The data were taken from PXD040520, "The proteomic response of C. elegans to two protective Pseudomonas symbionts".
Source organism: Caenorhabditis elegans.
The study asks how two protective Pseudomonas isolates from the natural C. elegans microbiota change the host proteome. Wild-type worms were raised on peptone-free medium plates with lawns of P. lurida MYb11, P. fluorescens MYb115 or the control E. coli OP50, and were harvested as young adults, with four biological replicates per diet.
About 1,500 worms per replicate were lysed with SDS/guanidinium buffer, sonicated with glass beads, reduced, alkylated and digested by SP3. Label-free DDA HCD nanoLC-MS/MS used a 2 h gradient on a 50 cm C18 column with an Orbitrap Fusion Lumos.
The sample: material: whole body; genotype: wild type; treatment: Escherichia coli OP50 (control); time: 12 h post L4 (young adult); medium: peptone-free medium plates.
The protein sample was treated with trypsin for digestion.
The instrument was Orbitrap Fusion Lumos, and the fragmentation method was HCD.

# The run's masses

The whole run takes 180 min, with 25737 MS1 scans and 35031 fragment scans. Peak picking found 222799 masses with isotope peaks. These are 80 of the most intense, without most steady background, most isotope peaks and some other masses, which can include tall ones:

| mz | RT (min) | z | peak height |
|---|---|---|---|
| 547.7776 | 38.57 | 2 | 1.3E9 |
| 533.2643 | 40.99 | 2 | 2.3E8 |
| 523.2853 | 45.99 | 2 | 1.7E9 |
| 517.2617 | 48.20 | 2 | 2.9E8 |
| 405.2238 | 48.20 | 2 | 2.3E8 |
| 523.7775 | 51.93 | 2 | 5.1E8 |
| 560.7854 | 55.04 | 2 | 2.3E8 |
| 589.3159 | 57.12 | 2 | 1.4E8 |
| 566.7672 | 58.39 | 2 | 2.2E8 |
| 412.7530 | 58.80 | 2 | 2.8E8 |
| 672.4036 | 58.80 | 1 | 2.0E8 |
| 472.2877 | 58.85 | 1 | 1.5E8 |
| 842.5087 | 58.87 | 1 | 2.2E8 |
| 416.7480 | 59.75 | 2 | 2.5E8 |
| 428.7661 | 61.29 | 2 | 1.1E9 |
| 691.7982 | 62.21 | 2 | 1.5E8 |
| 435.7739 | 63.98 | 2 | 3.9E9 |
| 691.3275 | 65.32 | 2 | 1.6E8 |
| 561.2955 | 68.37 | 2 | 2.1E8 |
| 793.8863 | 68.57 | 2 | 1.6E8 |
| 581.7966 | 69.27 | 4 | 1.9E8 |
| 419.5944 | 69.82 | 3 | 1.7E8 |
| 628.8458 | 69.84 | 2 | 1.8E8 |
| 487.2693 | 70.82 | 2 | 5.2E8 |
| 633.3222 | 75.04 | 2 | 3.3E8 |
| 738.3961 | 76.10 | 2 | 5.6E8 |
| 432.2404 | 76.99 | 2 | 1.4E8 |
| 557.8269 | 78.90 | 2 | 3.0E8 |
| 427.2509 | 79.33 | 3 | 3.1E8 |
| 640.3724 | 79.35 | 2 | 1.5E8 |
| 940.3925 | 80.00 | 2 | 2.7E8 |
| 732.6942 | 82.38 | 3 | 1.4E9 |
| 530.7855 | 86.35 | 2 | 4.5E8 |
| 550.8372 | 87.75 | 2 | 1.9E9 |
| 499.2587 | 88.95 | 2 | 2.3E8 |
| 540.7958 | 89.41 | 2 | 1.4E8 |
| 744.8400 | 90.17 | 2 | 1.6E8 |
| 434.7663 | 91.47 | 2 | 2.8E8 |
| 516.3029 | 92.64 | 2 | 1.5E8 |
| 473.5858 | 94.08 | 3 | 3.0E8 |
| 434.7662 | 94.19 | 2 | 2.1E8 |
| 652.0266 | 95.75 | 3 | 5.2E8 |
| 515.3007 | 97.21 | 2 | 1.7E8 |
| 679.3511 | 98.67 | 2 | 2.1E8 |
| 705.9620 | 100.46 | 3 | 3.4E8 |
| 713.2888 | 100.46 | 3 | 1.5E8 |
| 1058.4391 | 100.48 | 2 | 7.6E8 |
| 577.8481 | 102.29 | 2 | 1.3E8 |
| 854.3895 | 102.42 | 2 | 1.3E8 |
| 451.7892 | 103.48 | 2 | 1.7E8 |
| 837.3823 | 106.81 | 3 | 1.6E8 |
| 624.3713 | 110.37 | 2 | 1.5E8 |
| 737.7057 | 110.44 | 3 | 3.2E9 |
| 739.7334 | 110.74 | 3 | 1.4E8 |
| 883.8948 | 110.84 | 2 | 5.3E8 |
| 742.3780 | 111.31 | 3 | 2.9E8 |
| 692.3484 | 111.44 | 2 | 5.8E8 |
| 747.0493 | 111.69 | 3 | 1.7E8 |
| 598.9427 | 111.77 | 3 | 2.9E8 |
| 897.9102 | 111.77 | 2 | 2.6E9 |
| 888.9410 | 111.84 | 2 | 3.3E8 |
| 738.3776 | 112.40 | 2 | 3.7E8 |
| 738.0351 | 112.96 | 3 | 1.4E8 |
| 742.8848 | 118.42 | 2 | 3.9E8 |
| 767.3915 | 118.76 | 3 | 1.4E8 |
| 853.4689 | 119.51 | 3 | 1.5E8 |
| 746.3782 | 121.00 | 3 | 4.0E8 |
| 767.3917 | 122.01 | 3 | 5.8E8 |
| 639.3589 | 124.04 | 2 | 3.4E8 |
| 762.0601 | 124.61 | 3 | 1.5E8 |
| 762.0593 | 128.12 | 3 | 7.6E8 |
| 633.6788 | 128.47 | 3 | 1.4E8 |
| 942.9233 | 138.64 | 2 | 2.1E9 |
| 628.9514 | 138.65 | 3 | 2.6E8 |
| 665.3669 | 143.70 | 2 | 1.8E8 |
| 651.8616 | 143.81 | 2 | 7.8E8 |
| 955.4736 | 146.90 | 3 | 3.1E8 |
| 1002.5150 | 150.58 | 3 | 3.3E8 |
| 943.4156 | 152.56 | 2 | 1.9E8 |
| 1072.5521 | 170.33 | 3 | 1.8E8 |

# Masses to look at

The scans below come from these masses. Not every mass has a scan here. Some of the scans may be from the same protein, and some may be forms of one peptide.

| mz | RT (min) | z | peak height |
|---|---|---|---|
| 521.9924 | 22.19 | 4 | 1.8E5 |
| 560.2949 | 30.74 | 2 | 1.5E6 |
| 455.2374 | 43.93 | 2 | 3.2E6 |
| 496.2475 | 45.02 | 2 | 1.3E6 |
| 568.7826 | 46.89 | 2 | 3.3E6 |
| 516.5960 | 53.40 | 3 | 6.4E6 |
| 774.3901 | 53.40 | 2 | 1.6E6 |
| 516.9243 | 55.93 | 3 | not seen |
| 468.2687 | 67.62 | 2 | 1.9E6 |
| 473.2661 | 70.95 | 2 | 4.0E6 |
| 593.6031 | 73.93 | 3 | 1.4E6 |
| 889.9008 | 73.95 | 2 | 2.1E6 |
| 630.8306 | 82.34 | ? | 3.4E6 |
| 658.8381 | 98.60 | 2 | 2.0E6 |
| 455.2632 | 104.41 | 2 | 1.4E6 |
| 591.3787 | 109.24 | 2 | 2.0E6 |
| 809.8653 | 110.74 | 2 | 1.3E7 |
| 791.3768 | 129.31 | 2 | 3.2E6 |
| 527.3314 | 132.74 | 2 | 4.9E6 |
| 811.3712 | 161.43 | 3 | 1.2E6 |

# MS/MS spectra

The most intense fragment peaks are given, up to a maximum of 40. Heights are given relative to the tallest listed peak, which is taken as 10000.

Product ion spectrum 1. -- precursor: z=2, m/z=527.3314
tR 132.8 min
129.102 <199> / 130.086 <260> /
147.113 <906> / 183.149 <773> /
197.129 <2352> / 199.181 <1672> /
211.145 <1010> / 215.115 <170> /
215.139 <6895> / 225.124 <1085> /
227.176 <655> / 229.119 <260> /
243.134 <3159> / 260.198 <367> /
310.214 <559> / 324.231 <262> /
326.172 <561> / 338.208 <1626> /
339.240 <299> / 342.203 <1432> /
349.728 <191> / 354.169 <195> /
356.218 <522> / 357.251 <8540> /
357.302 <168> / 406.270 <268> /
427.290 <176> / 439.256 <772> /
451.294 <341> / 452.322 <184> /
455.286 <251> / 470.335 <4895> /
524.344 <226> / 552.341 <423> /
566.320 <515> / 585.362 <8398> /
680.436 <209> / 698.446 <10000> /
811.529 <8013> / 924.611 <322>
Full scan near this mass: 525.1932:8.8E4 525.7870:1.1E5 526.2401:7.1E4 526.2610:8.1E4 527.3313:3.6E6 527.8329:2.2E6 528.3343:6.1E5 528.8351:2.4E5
Fragment annotation: 147.113: y1 | 260.198: y2 | 357.251: y3 | 470.335: y4 | 585.362: y5 | 698.446: y6 | 349.728: y6++ | 811.529: y7 | 406.270: y7++ | 924.611: y8 | 243.134: b2 | 356.218: b3 | 129.102: y1-H2O | 130.086: y1-NH3 | 339.240: y3-H2O | 452.322: y4-H2O | 680.436: y6-H2O | 225.124: b2-H2O | 338.208: b3-H2O | 451.294: b4-H2O | 566.320: b5-H2O | 215.139: a2 | 183.149: internal-LP-CO | 199.181: internal-LL-CO | 211.145: internal-LP | 227.176: internal-LL | 229.119: internal-LD | 324.231: internal-LPI | 326.172: internal-DLP | 342.203: internal-LLD | 439.256: internal-LDLP | 455.286: internal-LLLD
Call: ELLLDLPIK (confident)
Protein: Myosin-4 (unc-54, P02566)

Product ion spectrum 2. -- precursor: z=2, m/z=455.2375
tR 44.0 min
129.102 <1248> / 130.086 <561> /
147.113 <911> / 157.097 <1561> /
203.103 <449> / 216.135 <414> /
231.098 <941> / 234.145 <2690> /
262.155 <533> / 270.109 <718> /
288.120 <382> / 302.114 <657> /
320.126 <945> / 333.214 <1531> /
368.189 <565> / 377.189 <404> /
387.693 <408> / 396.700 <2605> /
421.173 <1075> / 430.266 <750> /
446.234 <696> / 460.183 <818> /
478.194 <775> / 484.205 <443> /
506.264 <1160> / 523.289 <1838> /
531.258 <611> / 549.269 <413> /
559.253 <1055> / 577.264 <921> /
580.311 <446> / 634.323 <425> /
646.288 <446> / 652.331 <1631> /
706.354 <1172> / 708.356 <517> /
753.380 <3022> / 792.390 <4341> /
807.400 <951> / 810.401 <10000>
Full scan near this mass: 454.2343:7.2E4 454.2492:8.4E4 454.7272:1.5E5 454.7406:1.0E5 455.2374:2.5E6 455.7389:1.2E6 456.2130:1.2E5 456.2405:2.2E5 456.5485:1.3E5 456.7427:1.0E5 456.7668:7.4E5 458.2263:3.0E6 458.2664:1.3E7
Fragment annotation: 147.113: y1 | 234.145: y2 | 333.214: y3 | 523.289: y4 | 652.331: y5 | 753.380: y6 | 810.401: y7 | 157.097: b2 | 577.264: b5 | 130.086: y1-NH3 | 216.135: y2-H2O | 506.264: y4-NH3 | 634.323: y5-H2O | 368.189: y6-H2O++ | 792.390: y7-H2O | 396.700: y7-H2O++ | 559.253: b5-H2O | 129.102: a2 | 549.269: a5 | 446.234: parent-H2O++ | 203.103: internal-TE-CO | 231.098: internal-TE | 270.109: internal-GTE-H2O | 288.120: internal-GTE | 302.114: internal-EW[Trp->Kynurenin]-H2O | 320.126: internal-EW[Trp->Kynurenin] | 421.173: internal-TEW[Trp->Kynurenin] | 478.194: internal-GTEW[Trp->Kynurenin]
Call: VGTEW[Trp->Kynurenin]VSK (fairly confident)
Protein: Myosin-4 (unc-54, P02566) (or a close relative)

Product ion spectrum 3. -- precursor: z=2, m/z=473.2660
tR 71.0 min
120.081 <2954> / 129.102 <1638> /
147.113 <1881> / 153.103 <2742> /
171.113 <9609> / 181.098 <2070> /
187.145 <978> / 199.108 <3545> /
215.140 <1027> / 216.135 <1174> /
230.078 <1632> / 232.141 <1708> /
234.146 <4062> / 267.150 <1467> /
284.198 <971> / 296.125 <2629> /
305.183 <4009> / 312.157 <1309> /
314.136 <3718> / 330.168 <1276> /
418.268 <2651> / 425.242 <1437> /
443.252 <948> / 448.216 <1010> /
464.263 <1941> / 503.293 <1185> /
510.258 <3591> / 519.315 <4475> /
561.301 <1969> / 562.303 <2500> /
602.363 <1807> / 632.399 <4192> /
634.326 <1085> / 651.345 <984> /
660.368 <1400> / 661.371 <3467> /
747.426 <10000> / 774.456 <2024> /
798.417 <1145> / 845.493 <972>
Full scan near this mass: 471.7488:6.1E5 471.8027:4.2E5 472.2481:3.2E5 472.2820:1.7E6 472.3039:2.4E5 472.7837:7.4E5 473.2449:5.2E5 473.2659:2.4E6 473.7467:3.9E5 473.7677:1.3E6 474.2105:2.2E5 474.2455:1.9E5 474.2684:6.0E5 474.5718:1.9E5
Fragment annotation: 147.113: y1 | 234.146: y2 | 305.183: y3 | 418.268: y4 | 519.315: y5 | 632.399: y6 | 747.426: y7 | 199.108: b2 | 314.136: b3 | 129.102: y1-H2O | 216.135: y2-H2O | 181.098: b2-H2O | 296.125: b3-H2O | 510.258: b5-H2O | 171.113: a2 | 464.263: parent-H2O++ | 187.145: internal-LT-CO | 215.140: internal-LT | 312.157: internal-TDL-H2O | 330.168: internal-TDL | 443.252: internal-DLTL
Call: [Delta:H(2)C(2)]-ATDLTLASK (fairly confident)
Protein: Myosin-4 (unc-54, P02566)

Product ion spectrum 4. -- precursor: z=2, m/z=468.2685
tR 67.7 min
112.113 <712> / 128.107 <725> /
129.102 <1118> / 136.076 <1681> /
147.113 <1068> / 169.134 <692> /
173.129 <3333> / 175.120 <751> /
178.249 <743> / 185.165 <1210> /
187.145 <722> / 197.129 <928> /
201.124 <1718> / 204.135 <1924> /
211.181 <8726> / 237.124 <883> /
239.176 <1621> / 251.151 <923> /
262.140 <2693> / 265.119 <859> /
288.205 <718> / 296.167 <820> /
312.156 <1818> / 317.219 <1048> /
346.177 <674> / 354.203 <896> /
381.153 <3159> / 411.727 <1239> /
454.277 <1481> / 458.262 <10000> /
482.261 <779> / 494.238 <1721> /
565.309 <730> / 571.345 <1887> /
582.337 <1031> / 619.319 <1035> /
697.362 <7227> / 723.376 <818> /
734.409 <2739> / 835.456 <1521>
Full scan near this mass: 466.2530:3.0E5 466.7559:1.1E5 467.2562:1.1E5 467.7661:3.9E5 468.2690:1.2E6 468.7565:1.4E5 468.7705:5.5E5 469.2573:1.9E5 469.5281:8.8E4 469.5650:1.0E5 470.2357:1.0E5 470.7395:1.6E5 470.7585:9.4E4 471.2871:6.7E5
Fragment annotation: 147.113: y1 | 204.135: y2 | 317.219: y3 | 454.277: y4 | 582.337: y5 | 697.362: y6 | 239.176: b2 | 354.203: b3 | 482.261: b4 | 619.319: b5 | 129.102: y1-H2O | 565.309: y5-NH3 | 112.113: a1 | 211.181: a2 | 381.153: internal-DQH | 494.238: internal-DQHL
Call: [Delta:H(2)C(2)]-LVDQHLGK (tentative)
Protein: Myosin-4 (unc-54, P02566), if the peptide is right

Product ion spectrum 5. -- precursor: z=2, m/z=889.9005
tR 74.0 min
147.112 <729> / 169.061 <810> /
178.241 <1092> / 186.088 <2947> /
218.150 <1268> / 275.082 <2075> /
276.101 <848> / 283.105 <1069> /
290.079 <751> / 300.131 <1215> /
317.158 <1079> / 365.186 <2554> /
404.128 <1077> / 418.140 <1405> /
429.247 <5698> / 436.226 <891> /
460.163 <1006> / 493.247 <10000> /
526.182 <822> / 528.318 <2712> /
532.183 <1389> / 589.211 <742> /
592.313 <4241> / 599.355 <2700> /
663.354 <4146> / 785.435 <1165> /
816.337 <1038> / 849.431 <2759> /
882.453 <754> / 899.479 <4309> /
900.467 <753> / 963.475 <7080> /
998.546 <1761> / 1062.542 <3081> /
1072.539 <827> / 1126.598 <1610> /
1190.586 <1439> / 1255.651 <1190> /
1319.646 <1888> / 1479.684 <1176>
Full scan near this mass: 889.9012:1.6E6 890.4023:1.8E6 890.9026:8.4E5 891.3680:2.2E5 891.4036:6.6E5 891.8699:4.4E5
Fragment annotation: 147.112: y1 | 218.150: y2 | 365.186: y3 | 436.226: y4 | 493.247: y5 | 592.313: y6 | 663.354: y7 | 849.431: y8 | 963.475: y9 | 1062.542: y10 | 1190.586: y11 | 1319.646: y12 | 1479.684: y13 | 186.088: b2 | 300.131: b3 | 460.163: b4 | 589.211: b5 | 816.337: b7 | 429.247: y5-CH4SO | 528.318: y6-CH4SO | 599.355: y7-CH4SO | 785.435: y8-CH4SO | 899.479: y9-CH4SO | 998.546: y10-CH4SO | 1126.598: y11-CH4SO | 1255.651: y12-CH4SO | 169.061: b2-NH3 | 283.105: b3-NH3 | 275.082: internal-NC[Carbamidomethyl] | 276.101: internal-GAM[Oxidation] | 290.079: internal-C[Carbamidomethyl]E | 404.128: internal-NC[Carbamidomethyl]E | 418.140: internal-C[Carbamidomethyl]EQ | 532.183: internal-QNC[Carbamidomethyl]E
Call: GQNC[Carbamidomethyl]EQVNWAVGAM[Oxidation]AK (confident)
Protein: Myosin-4 (unc-54, P02566)

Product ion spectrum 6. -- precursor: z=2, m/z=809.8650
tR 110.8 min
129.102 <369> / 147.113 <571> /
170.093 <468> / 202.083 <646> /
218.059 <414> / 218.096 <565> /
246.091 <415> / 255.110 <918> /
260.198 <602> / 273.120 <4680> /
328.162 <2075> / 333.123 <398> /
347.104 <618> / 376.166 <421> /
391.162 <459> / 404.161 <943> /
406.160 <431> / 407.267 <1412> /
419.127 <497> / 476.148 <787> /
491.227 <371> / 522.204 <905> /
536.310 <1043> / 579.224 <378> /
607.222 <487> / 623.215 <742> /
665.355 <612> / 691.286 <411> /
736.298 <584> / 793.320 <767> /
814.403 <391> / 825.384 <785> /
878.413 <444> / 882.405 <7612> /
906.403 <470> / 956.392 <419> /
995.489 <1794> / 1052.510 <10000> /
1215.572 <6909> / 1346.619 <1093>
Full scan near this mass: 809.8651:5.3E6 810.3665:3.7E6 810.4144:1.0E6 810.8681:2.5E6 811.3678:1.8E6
Fragment annotation: 147.113: y1 | 260.198: y2 | 407.267: y3 | 536.310: y4 | 665.355: y5 | 825.384: y6 | 882.405: y7 | 995.489: y8 | 1052.510: y9 | 1215.572: y10 | 1346.619: y11 | 273.120: b3 | 404.161: b4 | 129.102: y1-H2O | 255.110: b3-H2O | 607.222: b6-NH3 | 376.166: a4 | 202.083: internal-SN | 218.059: internal-GC[Carbamidomethyl] | 218.096: internal-NM-CO | 246.091: internal-NM | 333.123: internal-SNM | 347.104: internal-GC[Carbamidomethyl]E | 406.160: internal-EEF | 419.127: internal-C[Carbamidomethyl]EE | 476.148: internal-GC[Carbamidomethyl]EE
Call: ASNMYGIGC[Carbamidomethyl]EEFLK (confident)
Protein: Myosin-4 (unc-54, P02566)

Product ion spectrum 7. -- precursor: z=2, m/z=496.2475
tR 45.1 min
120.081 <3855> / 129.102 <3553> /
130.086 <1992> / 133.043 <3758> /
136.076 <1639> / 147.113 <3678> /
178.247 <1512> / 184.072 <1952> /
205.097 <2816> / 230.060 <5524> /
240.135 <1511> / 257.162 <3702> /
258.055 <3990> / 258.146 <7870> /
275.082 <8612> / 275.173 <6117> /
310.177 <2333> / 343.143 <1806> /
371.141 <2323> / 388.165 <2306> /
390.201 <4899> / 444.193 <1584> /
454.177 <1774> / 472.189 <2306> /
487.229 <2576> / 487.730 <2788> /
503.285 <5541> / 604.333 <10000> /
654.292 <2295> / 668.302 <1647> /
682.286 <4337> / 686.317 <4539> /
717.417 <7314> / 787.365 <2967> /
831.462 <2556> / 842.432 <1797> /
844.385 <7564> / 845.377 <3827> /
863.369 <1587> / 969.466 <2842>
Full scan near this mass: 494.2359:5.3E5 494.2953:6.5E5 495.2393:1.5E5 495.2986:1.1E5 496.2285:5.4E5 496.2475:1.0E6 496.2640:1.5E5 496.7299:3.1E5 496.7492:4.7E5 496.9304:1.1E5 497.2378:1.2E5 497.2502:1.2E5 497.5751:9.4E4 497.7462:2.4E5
Fragment annotation: 147.113: y1 | 275.173: y2 | 390.201: y3 | 503.285: y4 | 604.333: y5 | 717.417: y6 | 831.462: y7 | 275.082: b2 | 388.165: b3 | 129.102: y1-H2O | 130.086: y1-NH3 | 257.162: y2-H2O | 258.146: y2-NH3 | 258.055: b2-NH3 | 371.141: b3-NH3 | 472.189: b4-NH3 | 133.043: a1
Call: C[Carbamidomethyl]NLTLDQK (confident)
Protein: Myosin-4 (unc-54, P02566) (or a close relative)

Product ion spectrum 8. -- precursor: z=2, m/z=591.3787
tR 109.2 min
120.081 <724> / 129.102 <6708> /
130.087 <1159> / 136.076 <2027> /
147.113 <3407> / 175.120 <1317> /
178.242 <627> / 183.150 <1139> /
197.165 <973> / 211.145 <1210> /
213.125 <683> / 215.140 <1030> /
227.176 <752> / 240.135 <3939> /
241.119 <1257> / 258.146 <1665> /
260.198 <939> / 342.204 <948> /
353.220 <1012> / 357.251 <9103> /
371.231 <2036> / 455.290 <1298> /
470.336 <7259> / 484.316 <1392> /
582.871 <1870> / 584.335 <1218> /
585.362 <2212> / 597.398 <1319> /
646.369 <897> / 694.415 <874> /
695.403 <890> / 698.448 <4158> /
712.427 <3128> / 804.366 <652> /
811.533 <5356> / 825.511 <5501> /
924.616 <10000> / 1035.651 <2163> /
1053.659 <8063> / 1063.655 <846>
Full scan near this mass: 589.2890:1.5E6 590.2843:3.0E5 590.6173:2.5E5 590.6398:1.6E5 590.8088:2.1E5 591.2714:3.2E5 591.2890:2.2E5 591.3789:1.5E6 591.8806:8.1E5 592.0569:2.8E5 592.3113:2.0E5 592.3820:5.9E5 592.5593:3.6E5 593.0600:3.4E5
Against scan 1, this peptide measures about 128.09 Da heavier. The peaks in common include that scan's y1, y2, y3, y4, y5, y6, y7 and y8. Moved by the same mass: that scan's b2 to 371.231 (b3 here), b3 to 484.316 (b4 here).
Fragment annotation: 147.113: y1 | 260.198: y2 | 357.251: y3 | 470.336: y4 | 585.362: y5 | 698.448: y6 | 811.533: y7 | 924.616: y8 | 1053.659: y9 | 258.146: b2 | 371.231: b3 | 484.316: b4 | 597.398: b5 | 712.427: b6 | 825.511: b7 | 1035.651: b9 | 129.102: y1-H2O | 130.087: y1-NH3 | 240.135: b2-H2O | 241.119: b2-NH3 | 353.220: b3-H2O | 694.415: b6-H2O | 695.403: b6-NH3 | 582.871: parent-NH3++ | 183.150: internal-LP-CO | 211.145: internal-LP | 227.176: internal-LL | 342.204: internal-LLD | 455.290: internal-LLLD
Call: KELLLDLPIK (confident)
Protein: Myosin-4 (unc-54, P02566)

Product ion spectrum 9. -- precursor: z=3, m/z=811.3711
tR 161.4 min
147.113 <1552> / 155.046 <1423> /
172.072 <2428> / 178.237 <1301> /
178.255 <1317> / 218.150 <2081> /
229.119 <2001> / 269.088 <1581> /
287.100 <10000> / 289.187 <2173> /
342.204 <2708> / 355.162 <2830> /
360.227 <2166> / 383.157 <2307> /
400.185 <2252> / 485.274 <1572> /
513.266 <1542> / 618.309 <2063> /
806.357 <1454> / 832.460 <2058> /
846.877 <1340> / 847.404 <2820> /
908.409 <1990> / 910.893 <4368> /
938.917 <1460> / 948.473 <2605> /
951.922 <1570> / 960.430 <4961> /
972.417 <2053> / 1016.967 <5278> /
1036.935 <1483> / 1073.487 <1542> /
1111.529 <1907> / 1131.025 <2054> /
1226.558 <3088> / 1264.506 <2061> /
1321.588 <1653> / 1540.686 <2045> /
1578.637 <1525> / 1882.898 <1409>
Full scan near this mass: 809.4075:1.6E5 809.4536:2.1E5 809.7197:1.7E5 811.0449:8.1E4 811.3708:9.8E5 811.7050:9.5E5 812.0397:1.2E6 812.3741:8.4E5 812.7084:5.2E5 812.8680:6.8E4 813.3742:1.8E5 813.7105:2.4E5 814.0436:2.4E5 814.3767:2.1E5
Fragment annotation: 147.113: y1 | 218.150: y2 | 289.187: y3 | 360.227: y4 | 618.309: y6 | 948.473: y9 | 1111.529: y10 | 1264.506: y11 | 1578.637: y13 | 910.893: y15++ | 960.430: y16++ | 1016.967: y17++ | 1131.025: y19++ | 172.072: b2 | 287.100: b3 | 400.185: b4 | 513.266: b5 | 1321.588: b11 | 951.922: y16-NH3++ | 155.046: b2-NH3 | 269.088: b3-H2O | 383.157: b4-NH3 | 485.274: a5 | 229.119: internal-DL | 342.204: internal-DLL
Call: GNDLLVEIWQDYTTQEEAAAK + a potassium ion in place of a proton (+37.956 Da) (site open) (fairly confident)
Protein: Myosin-4 (unc-54, P02566)

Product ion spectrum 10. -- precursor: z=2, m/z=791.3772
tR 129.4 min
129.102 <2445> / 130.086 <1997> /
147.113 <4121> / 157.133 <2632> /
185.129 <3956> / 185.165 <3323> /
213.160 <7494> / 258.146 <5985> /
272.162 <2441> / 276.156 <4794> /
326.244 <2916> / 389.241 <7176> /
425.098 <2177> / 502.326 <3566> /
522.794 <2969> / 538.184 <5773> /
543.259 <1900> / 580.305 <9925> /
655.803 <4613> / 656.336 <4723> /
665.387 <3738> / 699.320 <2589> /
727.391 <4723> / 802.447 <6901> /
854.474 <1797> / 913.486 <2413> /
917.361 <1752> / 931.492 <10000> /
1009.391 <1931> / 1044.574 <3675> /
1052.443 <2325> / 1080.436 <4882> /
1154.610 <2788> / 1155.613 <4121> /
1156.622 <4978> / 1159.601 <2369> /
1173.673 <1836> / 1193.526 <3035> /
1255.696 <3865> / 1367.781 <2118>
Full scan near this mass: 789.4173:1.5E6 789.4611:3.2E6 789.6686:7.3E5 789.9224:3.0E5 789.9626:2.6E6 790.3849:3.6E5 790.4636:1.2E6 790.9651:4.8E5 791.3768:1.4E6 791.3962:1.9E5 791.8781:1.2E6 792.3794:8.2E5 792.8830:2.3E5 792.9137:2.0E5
Fragment annotation: 147.113: y1 | 276.156: y2 | 389.241: y3 | 502.326: y4 | 665.387: y5 | 802.447: y6 | 931.492: y7 | 1044.574: y8 | 522.794: y8++ | 1159.601: y9 | 580.305: y9++ | 655.803: y10++ | 699.320: y11++ | 185.129: b2 | 272.162: b3 | 538.184: b5 | 917.361: b8 | 1080.436: b9 | 1193.526: b10 | 129.102: y1-H2O | 130.086: y1-NH3 | 258.146: y2-H2O | 913.486: y7-H2O | 157.133: a2 | 1052.443: a9 | 425.098: internal-ASC[Trioxidation]D | 543.259: internal-IEHY
Call: LASC[Trioxidation]DIEHYLLEK (fairly confident)
Protein: Myosin-4 (unc-54, P02566) (or a close relative)

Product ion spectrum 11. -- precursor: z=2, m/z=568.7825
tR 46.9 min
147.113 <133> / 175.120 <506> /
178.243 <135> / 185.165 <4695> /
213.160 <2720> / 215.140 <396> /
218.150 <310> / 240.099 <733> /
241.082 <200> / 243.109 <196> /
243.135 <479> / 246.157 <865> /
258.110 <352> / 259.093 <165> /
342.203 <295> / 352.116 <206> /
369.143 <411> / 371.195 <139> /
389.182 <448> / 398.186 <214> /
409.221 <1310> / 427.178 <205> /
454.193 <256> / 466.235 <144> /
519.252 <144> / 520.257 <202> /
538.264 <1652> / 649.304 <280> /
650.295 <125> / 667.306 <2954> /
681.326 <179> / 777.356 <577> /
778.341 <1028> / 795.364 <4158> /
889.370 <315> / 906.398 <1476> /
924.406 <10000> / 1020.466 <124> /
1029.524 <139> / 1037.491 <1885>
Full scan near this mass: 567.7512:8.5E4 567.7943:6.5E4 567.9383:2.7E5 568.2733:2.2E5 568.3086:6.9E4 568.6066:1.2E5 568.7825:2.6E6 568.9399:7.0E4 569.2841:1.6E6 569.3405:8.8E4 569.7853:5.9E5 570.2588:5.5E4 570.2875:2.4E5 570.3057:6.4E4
Fragment annotation: 175.120: y1 | 246.157: y2 | 409.221: y3 | 538.264: y4 | 667.306: y5 | 795.364: y6 | 398.186: y6++ | 924.406: y7 | 1037.491: y8 | 519.252: y8++ | 213.160: b2 | 342.203: b3 | 520.257: y4-H2O | 777.356: y6-H2O | 778.341: y6-NH3 | 389.182: y6-H2O++ | 906.398: y7-H2O | 454.193: y7-NH3++ | 1020.466: y8-NH3 | 185.165: a2 | 215.140: internal-LE-CO | 240.099: internal-EQ-H2O | 241.082: internal-EE-H2O | 243.135: internal-LE | 258.110: internal-EQ | 259.093: internal-EE | 371.195: internal-LEQ
Call: VLEQEEYAR (confident)
Protein: Myosin-4 (unc-54, P02566) (or a close relative)

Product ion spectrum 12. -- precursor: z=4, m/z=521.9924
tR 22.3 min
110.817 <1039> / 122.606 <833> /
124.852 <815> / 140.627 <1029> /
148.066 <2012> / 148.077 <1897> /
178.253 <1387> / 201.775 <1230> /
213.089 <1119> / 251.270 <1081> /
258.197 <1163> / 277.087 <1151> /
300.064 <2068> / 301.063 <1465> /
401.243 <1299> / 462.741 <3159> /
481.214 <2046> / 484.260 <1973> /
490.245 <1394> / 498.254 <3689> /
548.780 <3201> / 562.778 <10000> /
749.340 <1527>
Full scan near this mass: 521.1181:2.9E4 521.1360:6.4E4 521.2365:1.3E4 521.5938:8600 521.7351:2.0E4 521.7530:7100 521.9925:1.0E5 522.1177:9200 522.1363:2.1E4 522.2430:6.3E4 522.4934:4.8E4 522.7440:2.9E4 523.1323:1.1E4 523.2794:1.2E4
Fragment annotation: 749.340: y7 | 481.214: y9++ | 462.741: b7++ | 498.254: b8++ | 562.778: b9++ | 213.089: internal-PD
Call: QRPREEQAEPDGTDEAEK (tentative)
Protein: Myosin-4 (unc-54, P02566), if the peptide is right

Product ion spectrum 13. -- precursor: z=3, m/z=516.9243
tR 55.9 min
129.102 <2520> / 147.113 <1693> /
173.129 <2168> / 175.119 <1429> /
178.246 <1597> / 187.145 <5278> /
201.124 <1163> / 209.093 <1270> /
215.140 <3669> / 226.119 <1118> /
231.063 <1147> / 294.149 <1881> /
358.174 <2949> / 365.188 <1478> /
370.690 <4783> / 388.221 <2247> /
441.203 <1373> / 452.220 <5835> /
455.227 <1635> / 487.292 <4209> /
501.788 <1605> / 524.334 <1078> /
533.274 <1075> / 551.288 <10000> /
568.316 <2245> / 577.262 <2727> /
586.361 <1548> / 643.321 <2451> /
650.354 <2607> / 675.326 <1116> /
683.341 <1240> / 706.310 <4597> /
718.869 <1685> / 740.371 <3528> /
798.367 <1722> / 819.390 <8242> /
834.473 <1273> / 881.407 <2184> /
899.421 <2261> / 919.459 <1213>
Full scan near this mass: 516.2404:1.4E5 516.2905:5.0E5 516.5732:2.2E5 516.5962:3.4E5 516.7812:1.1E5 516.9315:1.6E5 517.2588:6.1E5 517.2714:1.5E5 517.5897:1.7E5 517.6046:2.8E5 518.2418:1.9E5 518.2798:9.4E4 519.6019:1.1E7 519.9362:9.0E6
Fragment annotation: 147.113: y1 | 294.149: y2 | 365.188: y3 | 452.220: y4 | 551.288: y5 | 650.354: y6 | 358.174: b3 | 455.227: b4 | 568.316: b5 | 683.341: b6 | 798.367: b7 | 899.421: b8 | 129.102: y1-H2O | 388.221: y4-CH4SO | 487.292: y5-CH4SO | 533.274: y5-H2O | 586.361: y6-CH4SO | 226.119: b2-NH3 | 881.407: b8-H2O | 441.203: b8-H2O++
Call: NKDPLN[Deamidated]DTVVSAM[Oxidation]K (confident)
Protein: Myosin-4 (unc-54, P02566)

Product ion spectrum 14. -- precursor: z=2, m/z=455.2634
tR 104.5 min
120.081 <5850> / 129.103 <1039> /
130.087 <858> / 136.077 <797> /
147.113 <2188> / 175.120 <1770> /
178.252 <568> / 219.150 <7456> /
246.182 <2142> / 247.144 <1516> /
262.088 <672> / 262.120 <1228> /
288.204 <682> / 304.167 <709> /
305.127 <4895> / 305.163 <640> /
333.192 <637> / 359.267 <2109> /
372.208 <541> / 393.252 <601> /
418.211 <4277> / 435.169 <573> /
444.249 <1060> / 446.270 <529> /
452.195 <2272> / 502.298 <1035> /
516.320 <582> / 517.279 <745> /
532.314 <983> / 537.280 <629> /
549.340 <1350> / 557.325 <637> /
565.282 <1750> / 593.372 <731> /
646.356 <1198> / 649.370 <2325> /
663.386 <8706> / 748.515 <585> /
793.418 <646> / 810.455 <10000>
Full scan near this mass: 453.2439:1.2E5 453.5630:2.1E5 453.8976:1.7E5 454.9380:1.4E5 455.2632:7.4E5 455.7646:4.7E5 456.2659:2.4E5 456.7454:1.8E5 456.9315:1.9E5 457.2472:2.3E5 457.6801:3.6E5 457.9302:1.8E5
Fragment annotation: 147.113: y1 | 246.182: y2 | 359.267: y3 | 549.340: y4 | 663.386: y5 | 810.455: y6 | 247.144: b2 | 129.103: y1-H2O | 130.087: y1-NH3 | 532.314: y4-NH3 | 646.356: y5-NH3 | 219.150: a2 | 333.192: a3 | 262.120: internal-FN | 304.167: internal-W[Trp->Kynurenin]L | 305.127: internal-NW[Trp->Kynurenin] | 418.211: internal-NW[Trp->Kynurenin]L | 452.195: internal-FNW[Trp->Kynurenin] | 517.279: internal-NW[Trp->Kynurenin]LV | 565.282: internal-FNW[Trp->Kynurenin]L | 120.081: immonium F
Call: VFNW[Trp->Kynurenin]LVK (fairly confident)
Protein: Myosin-4 (unc-54, P02566)

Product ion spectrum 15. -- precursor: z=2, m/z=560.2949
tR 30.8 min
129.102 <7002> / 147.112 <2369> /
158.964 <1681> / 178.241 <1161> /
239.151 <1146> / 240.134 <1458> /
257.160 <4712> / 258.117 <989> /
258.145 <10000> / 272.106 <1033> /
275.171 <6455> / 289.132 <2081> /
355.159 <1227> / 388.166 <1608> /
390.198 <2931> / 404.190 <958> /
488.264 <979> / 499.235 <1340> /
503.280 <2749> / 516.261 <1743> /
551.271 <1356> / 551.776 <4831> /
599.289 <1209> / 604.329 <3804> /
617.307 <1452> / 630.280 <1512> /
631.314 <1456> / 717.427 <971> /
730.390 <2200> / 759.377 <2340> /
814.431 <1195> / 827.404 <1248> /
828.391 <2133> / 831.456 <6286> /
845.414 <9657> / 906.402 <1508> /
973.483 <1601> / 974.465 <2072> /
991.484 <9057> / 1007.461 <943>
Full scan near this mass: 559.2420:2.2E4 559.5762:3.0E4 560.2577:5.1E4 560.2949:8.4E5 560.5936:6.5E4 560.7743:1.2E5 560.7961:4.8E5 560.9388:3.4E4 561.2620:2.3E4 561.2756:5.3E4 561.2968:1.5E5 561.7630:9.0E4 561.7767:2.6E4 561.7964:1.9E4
Against scan 7, the neutral mass is about 128.09 Da heavier. Recurring here: that scan's y1, y2, y3, y4, y5 and y7. Moved by the same mass: that scan's b3 to 516.261 (b4 here).
Fragment annotation: 147.112: y1 | 275.171: y2 | 390.198: y3 | 503.280: y4 | 604.329: y5 | 831.456: y7 | 991.484: y8 | 289.132: b2 | 516.261: b4 | 617.307: b5 | 730.390: b6 | 845.414: b7 | 973.483: b8 | 129.102: y1-H2O | 257.160: y2-H2O | 258.145: y2-NH3 | 814.431: y7-NH3 | 974.465: y8-NH3 | 272.106: b2-NH3 | 499.235: b4-NH3 | 827.404: b7-H2O | 828.391: b7-NH3 | 488.264: a4 | 551.776: parent-NH3++ | 388.166: internal-C[Carbamidomethyl]NL
Call: KC[Carbamidomethyl]NLTLDQK (confident)
Protein: Myosin-4 (unc-54, P02566) (or a close relative)

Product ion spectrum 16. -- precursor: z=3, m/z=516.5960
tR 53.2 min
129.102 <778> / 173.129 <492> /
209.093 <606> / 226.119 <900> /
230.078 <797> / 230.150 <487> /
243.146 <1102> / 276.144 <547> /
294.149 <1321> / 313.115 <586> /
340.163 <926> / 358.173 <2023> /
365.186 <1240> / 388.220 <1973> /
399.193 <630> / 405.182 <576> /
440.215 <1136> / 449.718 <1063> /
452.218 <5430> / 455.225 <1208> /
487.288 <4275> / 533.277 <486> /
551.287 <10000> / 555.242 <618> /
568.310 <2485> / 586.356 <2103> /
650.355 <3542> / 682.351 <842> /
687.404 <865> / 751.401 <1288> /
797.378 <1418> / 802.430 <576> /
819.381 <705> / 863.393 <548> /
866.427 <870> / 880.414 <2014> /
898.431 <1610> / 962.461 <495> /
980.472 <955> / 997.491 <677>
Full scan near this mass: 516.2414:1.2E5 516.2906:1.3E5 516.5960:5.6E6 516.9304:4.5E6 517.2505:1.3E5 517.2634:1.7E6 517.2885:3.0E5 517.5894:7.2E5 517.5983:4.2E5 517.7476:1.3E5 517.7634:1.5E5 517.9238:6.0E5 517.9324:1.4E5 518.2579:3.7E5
Relative to scan 13, the neutral mass is about 0.98 Da lighter. Recurring here: that scan's b3, b4, b5, y2, y3, y4, y5 and y6. Moved by the same mass: that scan's b6 to 682.351, b7 to 797.378, b8 to 898.431.
Fragment annotation: 294.149: y2 | 365.186: y3 | 452.218: y4 | 551.287: y5 | 276.144: y5++ | 650.355: y6 | 751.401: y7 | 866.427: y8 | 980.472: y9 | 243.146: b2 | 358.173: b3 | 455.225: b4 | 568.310: b5 | 682.351: b6 | 797.378: b7 | 399.193: b7++ | 898.431: b8 | 449.718: b8++ | 997.491: b9 | 129.102: y1-H2O | 230.150: y2-CH4SO | 388.220: y4-CH4SO | 487.288: y5-CH4SO | 533.277: y5-H2O | 586.356: y6-CH4SO | 687.404: y7-CH4SO | 802.430: y8-CH4SO | 962.461: y9-H2O | 226.119: b2-NH3 | 340.163: b3-H2O | 880.414: b8-H2O | 230.078: internal-ND | 405.182: internal-VSAM[Oxidation] | 440.215: internal-DPLN
Call: NKDPLNDTVVSAM[Oxidation]K (confident)
Protein: Myosin-4 (unc-54, P02566)

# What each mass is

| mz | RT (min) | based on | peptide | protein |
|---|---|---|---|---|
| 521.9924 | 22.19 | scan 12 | QRPREEQAEPDGTDEAEK (uncertain) | unc-54, if the peptide is right |
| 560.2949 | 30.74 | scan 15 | KC[Carbamidomethyl]NLTLDQK | unc-54 (or a close relative) |
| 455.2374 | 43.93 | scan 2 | VGTEW[Trp->Kynurenin]VSK | unc-54 (or a close relative) |
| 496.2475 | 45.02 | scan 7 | C[Carbamidomethyl]NLTLDQK | unc-54 (or a close relative) |
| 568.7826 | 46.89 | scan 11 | VLEQEEYAR | unc-54 (or a close relative) |
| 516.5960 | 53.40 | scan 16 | NKDPLNDTVVSAM[Oxidation]K | unc-54 |
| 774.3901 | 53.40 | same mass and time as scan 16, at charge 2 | NKDPLNDTVVSAM[Oxidation]K | unc-54 |
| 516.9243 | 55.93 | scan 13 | NKDPLN[Deamidated]DTVVSAM[Oxidation]K | unc-54 |
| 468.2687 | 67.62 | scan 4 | [Delta:H(2)C(2)]-LVDQHLGK (uncertain) | unc-54, if the peptide is right |
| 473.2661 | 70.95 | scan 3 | [Delta:H(2)C(2)]-ATDLTLASK | unc-54 |
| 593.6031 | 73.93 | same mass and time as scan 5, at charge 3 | GQNC[Carbamidomethyl]EQVNWAVGAM[Oxidation]AK | unc-54 |
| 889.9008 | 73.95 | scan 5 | GQNC[Carbamidomethyl]EQVNWAVGAM[Oxidation]AK | unc-54 |
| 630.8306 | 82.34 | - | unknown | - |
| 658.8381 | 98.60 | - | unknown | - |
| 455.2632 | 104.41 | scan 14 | VFNW[Trp->Kynurenin]LVK | unc-54 |
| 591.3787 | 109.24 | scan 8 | KELLLDLPIK | unc-54 |
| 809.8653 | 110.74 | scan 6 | ASNMYGIGC[Carbamidomethyl]EEFLK | unc-54 |
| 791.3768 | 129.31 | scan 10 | LASC[Trioxidation]DIEHYLLEK | unc-54 (or a close relative) |
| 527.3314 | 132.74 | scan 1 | ELLLDLPIK | unc-54 |
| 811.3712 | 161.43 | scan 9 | GNDLLVEIWQDYTTQEEAAAK with a potassium ion in place of a proton (+37.956 Da) (unlocalised) | unc-54 |

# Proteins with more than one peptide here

- Scans 1, 2, 3, 5, 6, 7, 8, 9, 10, 11, 13, 14, 15 and 16: 13 peptides of Myosin-4 (unc-54, P02566). These scans cover residues 256-268, 297-306, 382-395, 404-427, 433-448, 494-502, 542-550, 597-610 and 614-634 of its 1963 residues. 5 of the peptides could also come from a close relative. Scans 4 and 12 may belong here too.